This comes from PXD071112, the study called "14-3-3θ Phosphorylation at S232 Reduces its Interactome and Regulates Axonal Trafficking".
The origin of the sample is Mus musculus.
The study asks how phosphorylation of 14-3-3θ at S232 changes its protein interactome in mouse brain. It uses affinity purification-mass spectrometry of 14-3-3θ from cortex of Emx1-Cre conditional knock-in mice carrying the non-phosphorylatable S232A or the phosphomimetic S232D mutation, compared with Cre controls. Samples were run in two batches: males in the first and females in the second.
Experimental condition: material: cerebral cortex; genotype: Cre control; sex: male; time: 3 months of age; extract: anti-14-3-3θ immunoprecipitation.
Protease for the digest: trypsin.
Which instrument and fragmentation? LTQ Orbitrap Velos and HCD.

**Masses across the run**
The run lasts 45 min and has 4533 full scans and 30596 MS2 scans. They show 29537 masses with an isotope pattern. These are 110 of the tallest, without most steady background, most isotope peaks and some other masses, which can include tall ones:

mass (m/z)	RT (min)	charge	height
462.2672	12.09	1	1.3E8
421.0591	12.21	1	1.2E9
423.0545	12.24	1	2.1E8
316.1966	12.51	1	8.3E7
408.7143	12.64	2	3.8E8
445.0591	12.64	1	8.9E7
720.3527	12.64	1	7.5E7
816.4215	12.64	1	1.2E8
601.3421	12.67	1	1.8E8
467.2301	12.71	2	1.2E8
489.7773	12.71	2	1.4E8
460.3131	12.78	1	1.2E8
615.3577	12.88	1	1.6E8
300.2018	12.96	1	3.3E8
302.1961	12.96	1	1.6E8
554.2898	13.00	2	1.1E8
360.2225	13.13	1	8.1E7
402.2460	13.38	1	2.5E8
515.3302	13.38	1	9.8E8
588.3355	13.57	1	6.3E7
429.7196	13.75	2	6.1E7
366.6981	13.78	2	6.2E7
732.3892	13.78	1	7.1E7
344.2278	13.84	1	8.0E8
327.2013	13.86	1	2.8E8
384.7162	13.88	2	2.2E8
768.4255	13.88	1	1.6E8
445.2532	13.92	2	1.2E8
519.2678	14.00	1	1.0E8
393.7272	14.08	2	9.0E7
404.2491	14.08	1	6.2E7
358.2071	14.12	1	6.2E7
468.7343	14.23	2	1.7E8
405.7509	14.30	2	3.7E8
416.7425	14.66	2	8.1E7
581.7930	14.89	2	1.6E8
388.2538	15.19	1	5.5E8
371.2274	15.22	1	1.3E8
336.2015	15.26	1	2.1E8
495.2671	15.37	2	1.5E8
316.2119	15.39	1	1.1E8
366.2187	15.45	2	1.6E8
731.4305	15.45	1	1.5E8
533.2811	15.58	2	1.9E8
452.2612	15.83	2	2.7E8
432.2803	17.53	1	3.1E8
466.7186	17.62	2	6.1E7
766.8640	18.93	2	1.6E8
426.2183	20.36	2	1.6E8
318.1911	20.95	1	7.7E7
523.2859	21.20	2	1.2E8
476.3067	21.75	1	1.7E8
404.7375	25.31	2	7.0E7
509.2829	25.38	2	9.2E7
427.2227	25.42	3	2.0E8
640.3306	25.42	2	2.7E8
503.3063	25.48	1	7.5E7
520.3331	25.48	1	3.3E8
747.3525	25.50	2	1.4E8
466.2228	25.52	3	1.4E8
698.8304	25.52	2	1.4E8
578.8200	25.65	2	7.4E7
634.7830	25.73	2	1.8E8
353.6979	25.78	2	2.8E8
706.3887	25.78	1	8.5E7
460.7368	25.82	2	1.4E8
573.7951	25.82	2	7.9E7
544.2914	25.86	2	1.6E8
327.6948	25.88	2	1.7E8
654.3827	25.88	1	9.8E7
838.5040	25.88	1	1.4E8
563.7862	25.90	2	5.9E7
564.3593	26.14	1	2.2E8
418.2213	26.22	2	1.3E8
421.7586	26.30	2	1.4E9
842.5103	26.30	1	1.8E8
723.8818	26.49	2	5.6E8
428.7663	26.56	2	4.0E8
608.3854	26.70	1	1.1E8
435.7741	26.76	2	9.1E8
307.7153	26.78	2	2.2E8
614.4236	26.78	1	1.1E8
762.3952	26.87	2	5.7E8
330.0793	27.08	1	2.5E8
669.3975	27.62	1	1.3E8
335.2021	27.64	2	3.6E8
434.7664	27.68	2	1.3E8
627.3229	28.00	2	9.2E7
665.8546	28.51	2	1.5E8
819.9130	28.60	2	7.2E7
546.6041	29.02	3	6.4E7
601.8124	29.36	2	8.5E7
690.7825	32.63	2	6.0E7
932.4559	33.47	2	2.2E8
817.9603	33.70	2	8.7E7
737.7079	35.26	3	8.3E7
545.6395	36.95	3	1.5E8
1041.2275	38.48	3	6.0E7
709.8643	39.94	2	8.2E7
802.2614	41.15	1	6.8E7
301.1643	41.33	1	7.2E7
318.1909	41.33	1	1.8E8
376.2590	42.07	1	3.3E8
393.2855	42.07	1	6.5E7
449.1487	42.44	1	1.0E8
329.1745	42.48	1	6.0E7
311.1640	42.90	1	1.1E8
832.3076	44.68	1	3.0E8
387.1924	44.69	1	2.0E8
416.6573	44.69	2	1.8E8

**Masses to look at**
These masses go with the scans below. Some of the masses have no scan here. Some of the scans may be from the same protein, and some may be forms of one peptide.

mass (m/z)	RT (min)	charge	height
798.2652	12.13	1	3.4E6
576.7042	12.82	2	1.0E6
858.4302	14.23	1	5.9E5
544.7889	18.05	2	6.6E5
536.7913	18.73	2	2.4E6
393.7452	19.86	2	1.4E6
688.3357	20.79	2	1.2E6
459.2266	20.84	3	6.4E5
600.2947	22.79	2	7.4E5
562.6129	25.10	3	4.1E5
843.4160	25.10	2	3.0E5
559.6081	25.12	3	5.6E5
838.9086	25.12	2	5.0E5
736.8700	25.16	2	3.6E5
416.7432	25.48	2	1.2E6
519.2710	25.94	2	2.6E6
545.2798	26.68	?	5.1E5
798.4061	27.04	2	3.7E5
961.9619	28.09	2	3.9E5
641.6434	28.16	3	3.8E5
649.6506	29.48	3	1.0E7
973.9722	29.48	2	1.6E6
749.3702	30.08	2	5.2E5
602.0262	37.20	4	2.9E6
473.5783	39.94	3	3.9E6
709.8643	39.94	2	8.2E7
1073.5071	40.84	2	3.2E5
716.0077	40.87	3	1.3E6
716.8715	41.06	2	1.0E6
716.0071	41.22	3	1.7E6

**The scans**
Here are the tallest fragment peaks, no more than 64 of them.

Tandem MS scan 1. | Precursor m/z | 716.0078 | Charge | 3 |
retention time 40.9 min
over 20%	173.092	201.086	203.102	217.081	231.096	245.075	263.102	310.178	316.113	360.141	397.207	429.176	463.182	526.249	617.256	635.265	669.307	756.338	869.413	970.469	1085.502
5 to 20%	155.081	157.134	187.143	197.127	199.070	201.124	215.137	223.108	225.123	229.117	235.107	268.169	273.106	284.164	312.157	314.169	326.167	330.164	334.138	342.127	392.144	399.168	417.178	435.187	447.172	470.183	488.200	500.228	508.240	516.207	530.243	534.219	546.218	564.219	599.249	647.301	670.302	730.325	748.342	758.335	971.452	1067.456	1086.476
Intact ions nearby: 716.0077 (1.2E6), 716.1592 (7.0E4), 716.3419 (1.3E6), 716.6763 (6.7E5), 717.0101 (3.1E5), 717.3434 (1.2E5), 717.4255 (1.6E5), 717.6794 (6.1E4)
Proposed peptide: TAFDEAIAELDTLSE[Methyl]ESYK
Probability correct: 0.90
Fragment ions:
y(2): 310.178
y(3): 397.207
y(4): 526.249
y(5): 669.307
y(6): 756.338
y(7): 869.413
y(8): 970.469
y(9): 1085.502
b(2): 173.092
b(4): 435.187
b(5): 564.219
b(6): 635.265
b(7): 748.342
y(4)-H2O: 508.240
b(2)-H2O: 155.081
b(4)-H2O: 417.178
b(5)-H2O: 546.218
b(6)-H2O: 617.256
internal TL-CO: 187.143
internal TL-H2O: 197.127
internal DT-H2O: 199.070
internal EA: 201.086
internal LS: 201.124
internal SE[Methyl]-CO: 203.102
internal TL: 215.137
internal DT: 217.081
internal LD: 229.117
internal SE[Methyl]: 231.096
internal FD-CO: 235.107
internal DE: 245.075
internal FD: 263.102
internal E[Methyl]E: 273.106
internal LDT-H2O: 312.157
internal EAI: 314.169
internal DEA: 316.113
internal LDT: 330.164
internal AFD: 334.138
internal SE[Methyl]E-H2O: 342.127
internal SE[Methyl]E: 360.141
internal FDE: 392.144
internal SE[Methyl]ES: 447.172
internal AFDE: 463.182

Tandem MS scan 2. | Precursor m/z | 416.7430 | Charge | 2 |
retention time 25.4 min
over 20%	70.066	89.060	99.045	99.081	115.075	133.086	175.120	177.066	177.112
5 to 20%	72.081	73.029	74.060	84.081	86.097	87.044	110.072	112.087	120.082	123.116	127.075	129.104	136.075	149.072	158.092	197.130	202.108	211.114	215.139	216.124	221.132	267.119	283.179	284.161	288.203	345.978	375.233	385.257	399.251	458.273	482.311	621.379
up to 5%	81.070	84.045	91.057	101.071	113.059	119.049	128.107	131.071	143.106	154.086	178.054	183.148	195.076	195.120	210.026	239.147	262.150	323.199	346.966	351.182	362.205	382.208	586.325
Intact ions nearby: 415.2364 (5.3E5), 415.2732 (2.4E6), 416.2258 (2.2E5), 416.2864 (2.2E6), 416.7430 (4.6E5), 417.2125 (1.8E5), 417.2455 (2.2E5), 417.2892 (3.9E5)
Proposed peptide: no confident match

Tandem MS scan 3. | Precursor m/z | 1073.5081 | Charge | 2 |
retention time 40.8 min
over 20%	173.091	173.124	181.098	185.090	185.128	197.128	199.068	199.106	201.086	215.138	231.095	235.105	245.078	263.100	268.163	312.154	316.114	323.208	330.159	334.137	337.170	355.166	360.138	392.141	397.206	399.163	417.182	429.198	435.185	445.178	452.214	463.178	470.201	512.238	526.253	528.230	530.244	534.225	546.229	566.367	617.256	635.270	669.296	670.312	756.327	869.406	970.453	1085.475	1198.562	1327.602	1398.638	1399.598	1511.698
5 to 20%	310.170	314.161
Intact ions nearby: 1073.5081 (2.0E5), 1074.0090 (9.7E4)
The same neutral mass as scan 1, in a different charge state and at about the same time. The peaks in common include that scan's b(6), y(2), y(3), y(4), y(5), y(6), y(7) and y(8).
Proposed peptide: TAFDEAIAELDTLSE[Methyl]ESYK
Probability correct: 0.80
Other contenders: TAFDEAIAELDTLSEE[Methyl]SYK, probability 0.10
The peaks do not settle the modification site.
Fragment ions (best match):
y(2): 310.170
y(3): 397.206
y(4): 526.253
y(5): 669.296
y(6): 756.327
y(7): 869.406
y(8): 970.453
y(9): 1085.475
y(10): 1198.562
y(11): 1327.602
y(12): 1398.638
b(2): 173.091
b(4): 435.185
b(6): 635.270
b(4)-H2O: 417.182
b(5)-H2O: 546.229
b(6)-H2O: 617.256
internal AFD: 334.137
internal SE[Methyl]E: 360.138
internal FDE: 392.141
internal AFDE: 463.178

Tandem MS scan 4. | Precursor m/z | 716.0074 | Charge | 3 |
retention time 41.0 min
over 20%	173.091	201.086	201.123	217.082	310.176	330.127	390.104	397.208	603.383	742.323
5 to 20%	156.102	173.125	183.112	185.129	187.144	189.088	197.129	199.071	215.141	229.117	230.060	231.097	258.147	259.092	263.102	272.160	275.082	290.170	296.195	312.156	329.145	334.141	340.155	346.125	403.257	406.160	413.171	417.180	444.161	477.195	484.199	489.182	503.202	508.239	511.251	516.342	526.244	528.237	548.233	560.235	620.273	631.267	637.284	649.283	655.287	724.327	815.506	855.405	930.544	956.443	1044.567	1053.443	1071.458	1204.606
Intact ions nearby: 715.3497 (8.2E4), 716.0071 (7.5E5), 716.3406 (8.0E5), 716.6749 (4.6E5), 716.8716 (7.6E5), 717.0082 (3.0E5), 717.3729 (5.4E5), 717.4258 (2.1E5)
Same precursor as scan 1 and at about the same time. A modification may sit on another residue here, which would move the fragments between the two sites. The peaks in common include that scan's b(2), y(2), y(3) and y(4).
Proposed peptide: TAFDE[Methyl]AIAELDTLSEESYK
Probability correct: 0.70
Other contenders: TAFD[Methyl]EAIAELDTLSEESYK, probability 0.15
The peaks do not settle the modification site.
Fragment ions (best match):
y(2): 310.176
y(3): 397.208
y(4): 526.244
y(5): 655.287
y(6): 742.323
y(7): 855.405
y(8): 956.443
b(2): 173.091
b(6): 649.283
y(4)-H2O: 508.239
y(5)-H2O: 637.284
b(4)-H2O: 417.180
b(5)-H2O: 560.235
b(6)-H2O: 631.267
internal DE[Methyl]A: 330.127
internal AFD: 334.141
internal SEE: 346.125
internal FDE[Methyl]: 406.160
internal AFDE[Methyl]: 477.195

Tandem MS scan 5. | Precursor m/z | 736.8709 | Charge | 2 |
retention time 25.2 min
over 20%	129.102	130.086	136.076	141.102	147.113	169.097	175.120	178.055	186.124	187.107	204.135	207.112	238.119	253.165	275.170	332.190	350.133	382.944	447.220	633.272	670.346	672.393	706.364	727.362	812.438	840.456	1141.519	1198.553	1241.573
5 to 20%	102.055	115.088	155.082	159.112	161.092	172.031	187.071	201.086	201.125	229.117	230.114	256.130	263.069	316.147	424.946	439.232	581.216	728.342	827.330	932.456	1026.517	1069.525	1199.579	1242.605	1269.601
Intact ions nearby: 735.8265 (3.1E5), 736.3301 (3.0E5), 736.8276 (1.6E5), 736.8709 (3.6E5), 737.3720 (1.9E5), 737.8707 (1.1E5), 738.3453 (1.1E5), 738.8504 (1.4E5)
Proposed peptide: LREAAEGLGEDGAGK
Probability correct: 0.99
Fragment ions:
y(1): 147.113
y(2): 204.135
y(3): 275.170
y(4): 332.190
y(5): 447.220
y(7): 633.272
b(6): 670.346
b(7): 727.362
b(8): 840.456
b(10): 1026.517
b(12): 1198.553
b(13): 1269.601
y(1)-H2O: 129.102
y(1)-NH3: 130.086
y(2)-H2O: 186.124
y(2)-NH3: 187.107
b(2)-NH3: 253.165
precursor-NH3 2+: 728.342
imm. E: 102.055

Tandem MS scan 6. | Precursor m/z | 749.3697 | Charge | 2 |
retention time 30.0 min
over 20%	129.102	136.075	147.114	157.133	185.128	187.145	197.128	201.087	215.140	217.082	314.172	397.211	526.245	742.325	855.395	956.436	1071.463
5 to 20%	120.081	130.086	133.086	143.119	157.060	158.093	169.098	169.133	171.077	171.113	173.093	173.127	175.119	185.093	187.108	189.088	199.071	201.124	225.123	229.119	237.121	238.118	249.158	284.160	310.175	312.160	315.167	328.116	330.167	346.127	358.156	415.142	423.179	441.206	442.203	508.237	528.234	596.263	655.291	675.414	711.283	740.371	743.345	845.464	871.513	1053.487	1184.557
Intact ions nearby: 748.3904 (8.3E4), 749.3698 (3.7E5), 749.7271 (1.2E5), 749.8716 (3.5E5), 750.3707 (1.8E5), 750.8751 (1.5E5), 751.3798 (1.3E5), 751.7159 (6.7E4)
Compared with scan 1, the neutral mass is about 648.28 Da lighter. The peaks in common include scan 1's y(2), y(3) and y(4).
Proposed peptide: IAELDTLSEESYK
Probability correct: 0.99
Fragment ions:
y(1): 147.114
y(2): 310.175
y(3): 397.211
y(4): 526.245
y(5): 655.291
y(6): 742.325
y(7): 855.395
y(9): 1071.463
y(10): 1184.557
b(2): 185.128
b(3): 314.172
y(1)-H2O: 129.102
y(1)-NH3: 130.086
y(4)-H2O: 508.237
y(9)-H2O: 1053.487
a(2): 157.133
precursor-H2O 2+: 740.371
internal AE-CO: 173.093
internal LS-CO: 173.127
internal TL-CO: 187.145
internal DT-CO: 189.088
internal TL-H2O: 197.128
internal DT-H2O: 199.071
internal AE: 201.087
internal LS: 201.124
internal TL: 215.140
internal DT: 217.082
internal LD: 229.119
internal LDT: 330.167
imm. Y: 136.075

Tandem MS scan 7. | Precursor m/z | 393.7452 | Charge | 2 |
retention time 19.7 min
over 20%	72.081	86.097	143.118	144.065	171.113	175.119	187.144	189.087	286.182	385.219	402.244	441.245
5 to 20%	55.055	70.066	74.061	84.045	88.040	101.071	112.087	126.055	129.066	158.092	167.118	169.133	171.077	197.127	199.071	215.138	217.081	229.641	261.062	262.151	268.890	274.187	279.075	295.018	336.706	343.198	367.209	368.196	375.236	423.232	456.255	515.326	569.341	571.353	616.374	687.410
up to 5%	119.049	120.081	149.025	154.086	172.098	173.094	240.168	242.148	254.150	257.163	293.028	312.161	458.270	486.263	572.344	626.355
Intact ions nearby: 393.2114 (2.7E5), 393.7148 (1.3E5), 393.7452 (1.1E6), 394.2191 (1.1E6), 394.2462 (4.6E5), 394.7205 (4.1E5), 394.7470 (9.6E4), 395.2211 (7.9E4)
Proposed peptide: IGTAAVVR
Probability correct: 0.25
Other contenders: [Acetyl]-KAGAAKAK, probability 0.05
More than one sequence is compatible with the scan.
Fragment ions (best match):
y(1): 175.119
y(2): 274.187
y(5): 515.326
y(6): 616.374
b(2): 171.113
b(4): 343.198
y(1)-NH3: 158.092
y(2)-NH3: 257.163
b(3)-H2O: 254.150
a(2): 143.118
internal AAV: 242.148
imm. V: 72.081
imm. T: 74.061
imm. L/I: 86.097
imm. R-NH3: 112.087

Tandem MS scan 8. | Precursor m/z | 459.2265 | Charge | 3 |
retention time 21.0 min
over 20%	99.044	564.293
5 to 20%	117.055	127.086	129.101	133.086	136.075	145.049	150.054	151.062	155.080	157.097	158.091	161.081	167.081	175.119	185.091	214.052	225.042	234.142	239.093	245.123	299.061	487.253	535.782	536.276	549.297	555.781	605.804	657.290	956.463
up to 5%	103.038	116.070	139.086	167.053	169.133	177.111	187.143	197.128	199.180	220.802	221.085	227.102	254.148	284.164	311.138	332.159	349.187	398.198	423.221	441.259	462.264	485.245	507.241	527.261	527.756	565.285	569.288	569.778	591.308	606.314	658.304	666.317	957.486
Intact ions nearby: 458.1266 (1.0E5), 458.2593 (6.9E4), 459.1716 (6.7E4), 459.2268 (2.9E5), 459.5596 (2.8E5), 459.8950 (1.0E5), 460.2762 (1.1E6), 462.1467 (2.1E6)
Proposed peptide: TM[Oxidation]GPPREELSSR
Probability correct: 0.99
Fragment ions:
y(1): 175.119
y(4): 462.264
y(5): 591.308
y(8) 2+: 487.253
y(9) 2+: 535.782
y(10) 2+: 564.293
y(1)-NH3: 158.091
y(2)-NH3: 245.123
y(3)-NH3: 332.159
y(10)-NH3 2+: 555.781
b(2)-CH4SO: 185.091

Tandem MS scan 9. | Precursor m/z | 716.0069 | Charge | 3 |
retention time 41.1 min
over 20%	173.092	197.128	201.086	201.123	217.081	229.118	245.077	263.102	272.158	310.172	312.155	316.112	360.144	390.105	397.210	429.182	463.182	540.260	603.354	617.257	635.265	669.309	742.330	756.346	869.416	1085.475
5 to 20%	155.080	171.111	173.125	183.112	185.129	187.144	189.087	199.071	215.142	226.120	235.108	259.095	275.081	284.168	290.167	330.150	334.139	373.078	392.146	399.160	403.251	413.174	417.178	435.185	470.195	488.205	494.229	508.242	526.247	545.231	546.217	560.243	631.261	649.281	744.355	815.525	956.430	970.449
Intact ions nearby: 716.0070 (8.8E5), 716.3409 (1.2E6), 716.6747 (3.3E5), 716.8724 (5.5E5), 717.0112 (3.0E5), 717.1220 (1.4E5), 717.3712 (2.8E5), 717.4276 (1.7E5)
Same precursor as scan 1 and at about the same time. The peaks in common include that scan's b(4), b(6), y(2), y(3), y(4), y(5), y(6) and y(7).
Proposed peptide: TAFDEAIAELDTLSE[Methyl]ESYK
Probability correct: 0.70
Other contenders: TAFDEAIAELDTLSEE[Methyl]SYK, probability 0.15
The peaks do not settle the modification site.
Fragment ions (best match):
y(2): 310.172
y(3): 397.210
y(4): 526.247
y(5): 669.309
y(6): 756.346
y(7): 869.416
b(2): 173.092
b(4): 435.185
b(6): 635.265
y(4)-H2O: 508.242
b(2)-H2O: 155.080
b(4)-H2O: 417.178
b(5)-H2O: 546.217
b(6)-H2O: 617.257
internal DEA: 316.112
internal AFD: 334.139
internal FDE: 392.146
internal AFDE: 463.182

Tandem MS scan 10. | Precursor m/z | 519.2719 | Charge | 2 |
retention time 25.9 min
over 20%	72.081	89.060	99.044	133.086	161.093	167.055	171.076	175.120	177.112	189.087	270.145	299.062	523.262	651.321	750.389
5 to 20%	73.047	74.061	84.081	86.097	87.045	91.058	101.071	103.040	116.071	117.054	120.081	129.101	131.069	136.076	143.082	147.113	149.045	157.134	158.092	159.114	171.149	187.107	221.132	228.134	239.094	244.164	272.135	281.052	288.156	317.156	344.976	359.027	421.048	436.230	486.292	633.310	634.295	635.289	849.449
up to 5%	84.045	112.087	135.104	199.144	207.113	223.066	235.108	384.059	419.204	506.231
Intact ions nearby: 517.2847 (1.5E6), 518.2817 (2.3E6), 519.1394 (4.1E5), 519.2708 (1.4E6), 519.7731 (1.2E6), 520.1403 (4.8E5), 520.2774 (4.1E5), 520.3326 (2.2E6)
Proposed peptide: TSVVQSFNR
Probability correct: 0.99
Fragment ions:
y(1): 175.120
y(3): 436.230
y(4): 523.262
y(5): 651.321
y(6): 750.389
b(2): 189.087
b(3): 288.156
y(1)-NH3: 158.092
y(2)-NH3: 272.135
y(3)-NH3: 419.204
y(4)-NH3: 506.231
y(5)-H2O: 633.310
y(5)-NH3: 634.295
y(5)-H2O 2+: 317.156
b(2)-H2O: 171.076
b(3)-H2O: 270.145
a(1): 74.061
a(2): 161.093
internal SV-CO: 159.114
internal VV-CO: 171.149
internal SV: 187.107
internal VV: 199.144
internal SF-CO: 207.113
internal VQ: 228.134
internal SF: 235.108
imm. V: 72.081
imm. Q-NH3: 84.045
imm. Q: 101.071
imm. R-NH3: 112.087
imm. F: 120.081

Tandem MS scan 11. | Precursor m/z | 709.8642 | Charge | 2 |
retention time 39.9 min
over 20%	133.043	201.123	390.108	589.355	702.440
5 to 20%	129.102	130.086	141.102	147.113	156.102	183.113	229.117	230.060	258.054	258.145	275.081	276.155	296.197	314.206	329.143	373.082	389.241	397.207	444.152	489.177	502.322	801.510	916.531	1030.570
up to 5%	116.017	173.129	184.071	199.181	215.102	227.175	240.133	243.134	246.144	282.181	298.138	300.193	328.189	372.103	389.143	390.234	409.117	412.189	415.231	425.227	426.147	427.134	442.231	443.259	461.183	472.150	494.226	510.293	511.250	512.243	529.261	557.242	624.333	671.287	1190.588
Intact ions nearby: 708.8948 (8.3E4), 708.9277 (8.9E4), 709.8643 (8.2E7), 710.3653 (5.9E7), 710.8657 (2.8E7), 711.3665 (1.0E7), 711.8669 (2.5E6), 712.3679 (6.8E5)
Proposed peptide: DIC[Carbamidomethyl]NDVLSLLEK
Probability correct: 0.99
Fragment ions:
y(1): 147.113
y(2): 276.155
y(3): 389.241
y(4): 502.322
y(5): 589.355
y(6): 702.440
y(7): 801.510
y(8): 916.531
y(9): 1030.570
y(10): 1190.588
b(2): 229.117
b(3): 389.143
y(1)-H2O: 129.102
y(1)-NH3: 130.086
y(2)-H2O: 258.145
a(2): 201.123
internal LL-CO: 199.181
internal DV: 215.102
internal LL: 227.175
internal LE: 243.134
internal C[Carbamidomethyl]N: 275.081
internal VLS-H2O: 282.181
internal LSL-H2O: 296.197
internal VLS: 300.193
internal LSL: 314.206
internal DVL: 328.189
internal NDV: 329.143
internal C[Carbamidomethyl]ND: 390.108
internal NDVL: 442.231
internal C[Carbamidomethyl]NDV: 489.177
imm. C(cam): 133.043

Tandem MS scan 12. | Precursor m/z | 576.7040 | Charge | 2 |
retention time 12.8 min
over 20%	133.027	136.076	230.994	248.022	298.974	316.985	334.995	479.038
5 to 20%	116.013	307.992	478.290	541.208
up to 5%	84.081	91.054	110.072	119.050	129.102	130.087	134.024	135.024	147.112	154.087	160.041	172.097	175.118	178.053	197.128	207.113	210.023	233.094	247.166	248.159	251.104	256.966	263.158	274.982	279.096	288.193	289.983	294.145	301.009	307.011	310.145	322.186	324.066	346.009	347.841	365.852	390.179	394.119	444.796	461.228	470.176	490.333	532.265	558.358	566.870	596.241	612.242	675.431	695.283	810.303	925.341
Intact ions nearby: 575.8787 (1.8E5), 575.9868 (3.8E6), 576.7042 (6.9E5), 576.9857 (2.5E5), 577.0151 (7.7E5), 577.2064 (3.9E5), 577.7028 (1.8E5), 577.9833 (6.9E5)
Proposed peptide: YDDM[Oxidation]AAC[Carbamidomethyl]M[Dioxidation]K
Probability correct: 0.75
Fragment ions:
y(1): 147.112
y(2): 310.145
y(3): 470.176
y(4): 541.208
y(5): 612.242
b(2): 279.096
b(3): 394.119
y(1)-H2O: 129.102
y(1)-NH3: 130.087
y(6)-CH4SO: 695.283
y(7)-CH4SO: 810.303
a(2): 251.104
imm. K-NH3: 84.081
imm. Y: 136.076

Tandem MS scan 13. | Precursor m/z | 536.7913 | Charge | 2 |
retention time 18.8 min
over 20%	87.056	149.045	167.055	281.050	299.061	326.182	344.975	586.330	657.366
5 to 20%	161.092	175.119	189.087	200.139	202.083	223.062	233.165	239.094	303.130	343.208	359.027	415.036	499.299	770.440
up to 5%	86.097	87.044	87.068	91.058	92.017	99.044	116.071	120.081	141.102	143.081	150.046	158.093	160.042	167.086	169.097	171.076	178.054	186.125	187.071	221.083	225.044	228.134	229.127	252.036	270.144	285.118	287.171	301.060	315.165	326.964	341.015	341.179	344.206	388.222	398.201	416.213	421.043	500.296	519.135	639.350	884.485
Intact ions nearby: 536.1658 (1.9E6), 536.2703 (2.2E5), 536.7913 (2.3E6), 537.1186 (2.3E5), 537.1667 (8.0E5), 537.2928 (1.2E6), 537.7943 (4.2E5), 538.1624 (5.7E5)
Proposed peptide: TSNLASGVPAR
Probability correct: 0.99
Fragment ions:
y(1): 175.119
y(3): 343.208
y(5): 499.299
y(6): 586.330
y(7): 657.366
y(8): 770.440
y(9): 884.485
b(2): 189.087
b(3): 303.130
b(4): 416.213
y(1)-NH3: 158.093
y(2)-NH3: 229.127
y(3)-NH3: 326.182
y(7)-H2O: 639.350
b(2)-H2O: 171.076
b(3)-H2O: 285.118
b(4)-H2O: 398.201
a(2): 161.092
internal SNL: 315.165
internal SGVP: 341.179
imm. L/I: 86.097
imm. N: 87.056

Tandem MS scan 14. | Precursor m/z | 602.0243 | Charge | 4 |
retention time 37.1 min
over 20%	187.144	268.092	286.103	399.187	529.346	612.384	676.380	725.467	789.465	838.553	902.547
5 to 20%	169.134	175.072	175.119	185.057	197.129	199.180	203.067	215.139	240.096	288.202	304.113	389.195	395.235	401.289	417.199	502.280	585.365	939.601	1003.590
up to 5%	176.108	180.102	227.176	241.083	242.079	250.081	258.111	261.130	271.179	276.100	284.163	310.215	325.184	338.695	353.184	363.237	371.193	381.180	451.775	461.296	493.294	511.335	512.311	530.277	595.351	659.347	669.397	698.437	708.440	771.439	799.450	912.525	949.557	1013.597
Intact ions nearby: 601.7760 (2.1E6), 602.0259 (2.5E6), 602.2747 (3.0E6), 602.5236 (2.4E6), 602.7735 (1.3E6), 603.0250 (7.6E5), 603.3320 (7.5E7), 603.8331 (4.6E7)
Proposed peptide: none found

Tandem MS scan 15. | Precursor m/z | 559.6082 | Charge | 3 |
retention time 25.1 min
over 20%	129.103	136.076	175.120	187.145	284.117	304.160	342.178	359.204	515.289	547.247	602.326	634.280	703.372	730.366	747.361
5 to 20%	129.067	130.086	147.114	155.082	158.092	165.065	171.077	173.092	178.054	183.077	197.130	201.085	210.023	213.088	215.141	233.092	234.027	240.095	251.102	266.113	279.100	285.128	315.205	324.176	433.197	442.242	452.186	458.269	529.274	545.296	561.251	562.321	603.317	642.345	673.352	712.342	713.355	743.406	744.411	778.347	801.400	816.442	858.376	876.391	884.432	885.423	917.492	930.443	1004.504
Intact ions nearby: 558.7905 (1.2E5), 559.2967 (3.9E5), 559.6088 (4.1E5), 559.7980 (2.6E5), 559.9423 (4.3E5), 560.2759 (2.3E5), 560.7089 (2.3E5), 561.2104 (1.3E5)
Proposed peptide: KSVTEQGAELSNEER
Probability correct: 0.99
Fragment ions:
y(1): 175.120
y(2): 304.160
y(3): 433.197
y(4): 547.247
y(5): 634.280
y(6): 747.361
y(7): 876.391
b(3): 315.205
b(5): 545.296
b(6): 673.352
b(7): 730.366
b(8): 801.400
b(9): 930.443
y(1)-NH3: 158.092
b(7)-NH3: 713.355

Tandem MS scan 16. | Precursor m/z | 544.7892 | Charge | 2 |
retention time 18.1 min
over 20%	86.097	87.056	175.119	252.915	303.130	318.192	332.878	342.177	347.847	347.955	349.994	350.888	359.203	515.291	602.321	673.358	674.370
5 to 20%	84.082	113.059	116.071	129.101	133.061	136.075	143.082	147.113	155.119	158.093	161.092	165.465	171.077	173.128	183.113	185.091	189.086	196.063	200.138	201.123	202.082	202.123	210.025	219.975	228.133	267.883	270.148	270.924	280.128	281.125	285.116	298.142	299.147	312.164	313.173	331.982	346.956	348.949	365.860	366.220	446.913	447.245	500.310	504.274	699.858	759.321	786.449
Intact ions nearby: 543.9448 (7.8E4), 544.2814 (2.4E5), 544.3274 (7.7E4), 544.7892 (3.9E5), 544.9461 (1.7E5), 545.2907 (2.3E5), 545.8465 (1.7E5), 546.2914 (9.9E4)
Against scan 13, this peptide measures about 16.00 Da heavier. Recurring here: that scan's b(2), b(3) and y(1). Moved by the same mass: that scan's y(3) to 359.203, y(5) to 515.291, y(6) to 602.321, y(7) to 673.358, y(8) to 786.449.
Proposed peptide: TSNLASGVP[Oxidation]AR
Probability correct: 0.75
Fragment ions:
y(1): 175.119
y(3): 359.203
y(5): 515.291
y(6): 602.321
y(7): 673.358
y(8): 786.449
b(2): 189.086
b(3): 303.130
y(1)-NH3: 158.093
y(3)-NH3: 342.177
b(2)-H2O: 171.077
b(3)-H2O: 285.116
a(2): 161.092
internal P[Oxidation]A: 185.091
internal NL-CO: 200.138
internal SN: 202.082
internal NL: 228.133
imm. L/I: 86.097
imm. N: 87.056

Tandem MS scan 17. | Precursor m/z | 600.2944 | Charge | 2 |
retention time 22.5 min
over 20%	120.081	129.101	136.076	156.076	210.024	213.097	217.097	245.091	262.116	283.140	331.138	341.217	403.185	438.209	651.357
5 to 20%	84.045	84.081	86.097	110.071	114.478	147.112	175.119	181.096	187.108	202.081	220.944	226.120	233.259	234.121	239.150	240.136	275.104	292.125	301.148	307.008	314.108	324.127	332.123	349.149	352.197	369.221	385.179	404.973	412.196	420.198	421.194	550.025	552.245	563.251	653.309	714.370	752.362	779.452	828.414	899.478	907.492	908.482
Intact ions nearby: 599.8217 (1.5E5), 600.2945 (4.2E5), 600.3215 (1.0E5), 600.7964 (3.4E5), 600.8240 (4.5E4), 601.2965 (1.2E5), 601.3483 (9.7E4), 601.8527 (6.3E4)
Proposed peptide: FNSVVTNPQGH
Probability correct: 0.99
Fragment ions:
y(1): 156.076
y(2): 213.097
y(4): 438.209
y(5): 552.245
y(6): 653.309
y(7): 752.362
b(2): 262.116
b(3): 349.149
y(3)-NH3: 324.127
y(4)-H2O: 420.198
b(2)-NH3: 245.091
b(3)-H2O: 331.138
b(3)-NH3: 332.123
a(2): 234.121
internal SV: 187.108
internal NS: 202.081
internal PQG: 283.140
internal NSV: 301.148
imm. Q-NH3: 84.045
imm. H: 110.071
imm. F: 120.081

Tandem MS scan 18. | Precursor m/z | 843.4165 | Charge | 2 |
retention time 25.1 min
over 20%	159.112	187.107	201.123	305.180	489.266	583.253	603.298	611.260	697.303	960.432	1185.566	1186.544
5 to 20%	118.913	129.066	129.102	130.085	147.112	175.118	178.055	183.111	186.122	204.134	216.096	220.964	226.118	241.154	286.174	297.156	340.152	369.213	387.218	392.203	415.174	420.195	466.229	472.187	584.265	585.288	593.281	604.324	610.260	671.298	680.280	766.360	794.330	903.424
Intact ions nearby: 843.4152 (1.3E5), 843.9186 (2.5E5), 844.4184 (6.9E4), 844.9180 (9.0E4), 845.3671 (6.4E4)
Proposed peptide: SVVTNPQGHYNPSTGK
Probability correct: 0.99
Fragment ions:
y(1): 147.112
y(2): 204.134
y(3): 305.180
y(5): 489.266
y(6): 603.298
y(7): 766.360
y(8): 903.424
y(9): 960.432
y(11): 1185.566
y(11) 2+: 593.281
b(2): 187.107
b(3): 286.174
b(4): 387.218
y(1)-H2O: 129.102
y(1)-NH3: 130.085
y(2)-H2O: 186.122
y(6)-H2O: 585.288
b(4)-H2O: 369.213
a(2): 159.112
internal VT-H2O: 183.111
internal VT: 201.123
internal TN: 216.096
internal PQ: 226.118
internal PQGH: 420.195
internal GHYN: 472.187
internal PQGHYN: 697.303

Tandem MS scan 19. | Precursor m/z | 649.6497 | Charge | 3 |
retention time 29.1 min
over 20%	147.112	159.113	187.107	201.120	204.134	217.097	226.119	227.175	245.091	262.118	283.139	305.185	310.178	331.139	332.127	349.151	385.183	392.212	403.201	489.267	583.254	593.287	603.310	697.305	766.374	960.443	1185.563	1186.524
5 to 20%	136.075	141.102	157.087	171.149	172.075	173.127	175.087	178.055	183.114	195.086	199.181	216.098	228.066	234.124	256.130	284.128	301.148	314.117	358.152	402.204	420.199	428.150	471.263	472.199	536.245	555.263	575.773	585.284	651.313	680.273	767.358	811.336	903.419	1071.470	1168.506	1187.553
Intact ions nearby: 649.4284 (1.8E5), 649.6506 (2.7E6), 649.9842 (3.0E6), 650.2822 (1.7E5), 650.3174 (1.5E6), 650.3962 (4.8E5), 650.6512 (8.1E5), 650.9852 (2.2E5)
Against scan 18, this peptide measures about 261.11 Da heavier. The peaks in common include that scan's y(2), y(3), y(5), y(6), y(7), y(9), y(11) and y(11) 2+.
Proposed peptide: FNSVVTNPQGHYNPSTGK
Probability correct: 0.99
Fragment ions:
y(1): 147.112
y(2): 204.134
y(3): 305.185
y(4): 392.212
y(5): 489.267
y(6): 603.310
y(7): 766.374
y(9): 960.443
y(11): 1185.563
y(11) 2+: 593.287
b(2): 262.118
b(3): 349.151
y(2)-NH3: 187.107
y(10)-NH3 2+: 536.245
b(2)-NH3: 245.091
b(3)-H2O: 331.139
b(3)-NH3: 332.127
a(2): 234.124
internal GH: 195.086
internal TN: 216.098
internal PQ: 226.119
internal PQG: 283.139
internal GHY: 358.152
internal PQGH: 420.199
internal PQGHYN: 697.305
imm. Y: 136.075

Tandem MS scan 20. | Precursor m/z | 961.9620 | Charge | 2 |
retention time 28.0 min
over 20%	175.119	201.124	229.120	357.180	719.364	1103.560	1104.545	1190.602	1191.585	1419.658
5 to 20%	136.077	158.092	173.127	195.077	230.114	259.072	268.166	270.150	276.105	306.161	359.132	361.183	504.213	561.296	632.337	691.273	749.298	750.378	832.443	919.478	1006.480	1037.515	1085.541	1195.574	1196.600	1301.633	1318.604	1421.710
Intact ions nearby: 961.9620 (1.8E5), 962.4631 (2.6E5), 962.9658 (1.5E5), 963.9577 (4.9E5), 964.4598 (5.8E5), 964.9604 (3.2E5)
Proposed peptide: DIQM[Oxidation]TQSPSSLSASLGER
Probability correct: 0.99
Fragment ions:
y(1): 175.119
y(3): 361.183
y(5): 561.296
y(6): 632.337
y(7): 719.364
y(8): 832.443
y(9): 919.478
y(11): 1103.560
y(12): 1190.602
b(2): 229.120
b(3): 357.180
b(4): 504.213
y(1)-NH3: 158.092
y(11)-H2O: 1085.541
y(13)-NH3: 1301.633
a(2): 201.124
internal TQ: 230.114

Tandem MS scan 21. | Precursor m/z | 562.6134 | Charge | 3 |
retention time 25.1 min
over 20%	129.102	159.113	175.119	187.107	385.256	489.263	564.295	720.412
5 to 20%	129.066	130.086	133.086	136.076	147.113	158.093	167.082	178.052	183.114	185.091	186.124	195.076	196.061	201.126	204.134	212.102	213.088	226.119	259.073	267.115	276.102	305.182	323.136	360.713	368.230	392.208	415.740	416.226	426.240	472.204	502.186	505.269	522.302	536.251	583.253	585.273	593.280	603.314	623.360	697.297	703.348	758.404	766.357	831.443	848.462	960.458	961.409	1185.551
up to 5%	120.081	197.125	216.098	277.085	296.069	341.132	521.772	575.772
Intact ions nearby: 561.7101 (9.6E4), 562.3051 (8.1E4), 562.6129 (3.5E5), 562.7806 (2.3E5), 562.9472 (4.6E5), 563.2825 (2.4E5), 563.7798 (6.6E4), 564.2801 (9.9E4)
Same neutral mass as scan 18, at another charge and at about the same time. Shared peaks include scan 18's b(2), y(1), y(2), y(3), y(5), y(11) and y(11) 2+.
Proposed peptide: SVVTNPQGHYNPSTGK
Probability correct: 0.99
Fragment ions:
y(1): 147.113
y(2): 204.134
y(3): 305.182
y(4): 392.208
y(5): 489.263
y(6): 603.314
y(9): 960.458
y(11): 1185.551
y(11) 2+: 593.280
b(2): 187.107
y(1)-H2O: 129.102
y(1)-NH3: 130.086
y(2)-H2O: 186.124
y(10)-NH3 2+: 536.251
a(2): 159.113
imm. Y: 136.076

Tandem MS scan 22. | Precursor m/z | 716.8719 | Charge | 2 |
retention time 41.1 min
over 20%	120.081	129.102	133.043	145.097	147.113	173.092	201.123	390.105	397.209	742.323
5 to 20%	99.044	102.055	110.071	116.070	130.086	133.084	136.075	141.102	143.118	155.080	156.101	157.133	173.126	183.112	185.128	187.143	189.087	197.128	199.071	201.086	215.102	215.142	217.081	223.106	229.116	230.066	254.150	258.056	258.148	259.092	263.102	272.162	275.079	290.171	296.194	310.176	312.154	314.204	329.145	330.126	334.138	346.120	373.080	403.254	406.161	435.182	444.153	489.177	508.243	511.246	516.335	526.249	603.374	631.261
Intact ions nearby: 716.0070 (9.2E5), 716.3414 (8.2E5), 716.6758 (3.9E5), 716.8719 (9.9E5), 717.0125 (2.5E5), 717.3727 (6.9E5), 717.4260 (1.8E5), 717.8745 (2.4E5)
Against scan 11, the neutral mass is about 14.02 Da heavier. Recurring here: that scan's b(2) and y(1). Moved by the same mass: that scan's y(2) to 290.171, y(3) to 403.254, y(4) to 516.335, y(5) to 603.374.
Proposed peptide: DIC[Carbamidomethyl]NDVLSLLE[Methyl]K
Probability correct: 0.90
Fragment ions:
y(1): 147.113
y(2): 290.171
y(3): 403.254
y(4): 516.335
y(5): 603.374
b(2): 229.116
y(1)-H2O: 129.102
y(1)-NH3: 130.086
y(2)-H2O: 272.162
a(2): 201.123
internal LSL-H2O: 296.194
internal LSL: 314.204
internal NDV: 329.145
internal C[Carbamidomethyl]ND: 390.105
internal C[Carbamidomethyl]NDV: 489.177
imm. C(cam): 133.043

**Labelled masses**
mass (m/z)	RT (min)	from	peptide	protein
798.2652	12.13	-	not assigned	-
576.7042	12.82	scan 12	YDDM[Oxidation]AAC[Carbamidomethyl]M[Dioxidation]K (uncertain)	Ywhaz, if the peptide is right
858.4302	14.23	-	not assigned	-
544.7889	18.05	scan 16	TSNLASGVP[Oxidation]AR (uncertain)	Igkv4-57, if the peptide is right
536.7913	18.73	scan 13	TSNLASGVPAR	Igkv4-57
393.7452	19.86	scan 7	IGTAAVVR (only a guess)	-
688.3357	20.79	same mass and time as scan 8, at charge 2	TM[Oxidation]GPPREELSSR	-
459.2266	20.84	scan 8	TM[Oxidation]GPPREELSSR	-
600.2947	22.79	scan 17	FNSVVTNPQGH	C1qc
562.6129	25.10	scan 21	SVVTNPQGHYNPSTGK	C1qc
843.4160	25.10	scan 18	SVVTNPQGHYNPSTGK	C1qc
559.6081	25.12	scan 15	KSVTEQGAELSNEER	Ywhaz
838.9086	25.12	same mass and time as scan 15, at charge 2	KSVTEQGAELSNEER	Ywhaz
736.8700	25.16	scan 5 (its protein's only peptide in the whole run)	LREAAEGLGEDGAGK	Cracdl (rests on one peptide)
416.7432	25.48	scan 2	not assigned	-
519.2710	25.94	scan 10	TSVVQSFNR	-
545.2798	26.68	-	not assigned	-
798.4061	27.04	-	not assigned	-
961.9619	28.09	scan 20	DIQM[Oxidation]TQSPSSLSASLGER	Igkv9-124 (or a close relative)
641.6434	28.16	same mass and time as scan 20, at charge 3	DIQM[Oxidation]TQSPSSLSASLGER	Igkv9-124 (or a close relative)
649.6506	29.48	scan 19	FNSVVTNPQGHYNPSTGK	C1qc
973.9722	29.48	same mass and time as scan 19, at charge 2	FNSVVTNPQGHYNPSTGK	C1qc
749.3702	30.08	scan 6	IAELDTLSEESYK	Ywhaz (or a close relative)
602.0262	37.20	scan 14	not assigned	-
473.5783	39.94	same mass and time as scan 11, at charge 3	DIC[Carbamidomethyl]NDVLSLLEK	Ywhaz
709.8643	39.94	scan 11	DIC[Carbamidomethyl]NDVLSLLEK	Ywhaz
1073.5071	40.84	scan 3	TAFDEAIAELDTLSE[Methyl]ESYK (site uncertain)	Ywhaz
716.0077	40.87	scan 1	TAFDEAIAELDTLSE[Methyl]ESYK	Ywhaz
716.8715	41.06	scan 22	DIC[Carbamidomethyl]NDVLSLLE[Methyl]K	Ywhaz
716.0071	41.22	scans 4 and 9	TAFDEAIAELDTLSE[Methyl]ESYK (site uncertain)	Ywhaz

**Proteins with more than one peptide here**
- Scans 1, 3, 4, 6, 9, 11, 15 and 22: 4 peptides of 14-3-3 protein zeta/delta (Ywhaz, P63101). These scans cover residues 27-41, 92-103 and 194-212 of its 245 residues. 1 of the peptides could also come from a close relative. Scan 12 may belong here too.
- Scans 17, 18, 19 and 21: 3 peptides of Complement C1q subcomponent subunit C (C1qc, Q02105). These scans cover residues 141-158 of its 246 residues.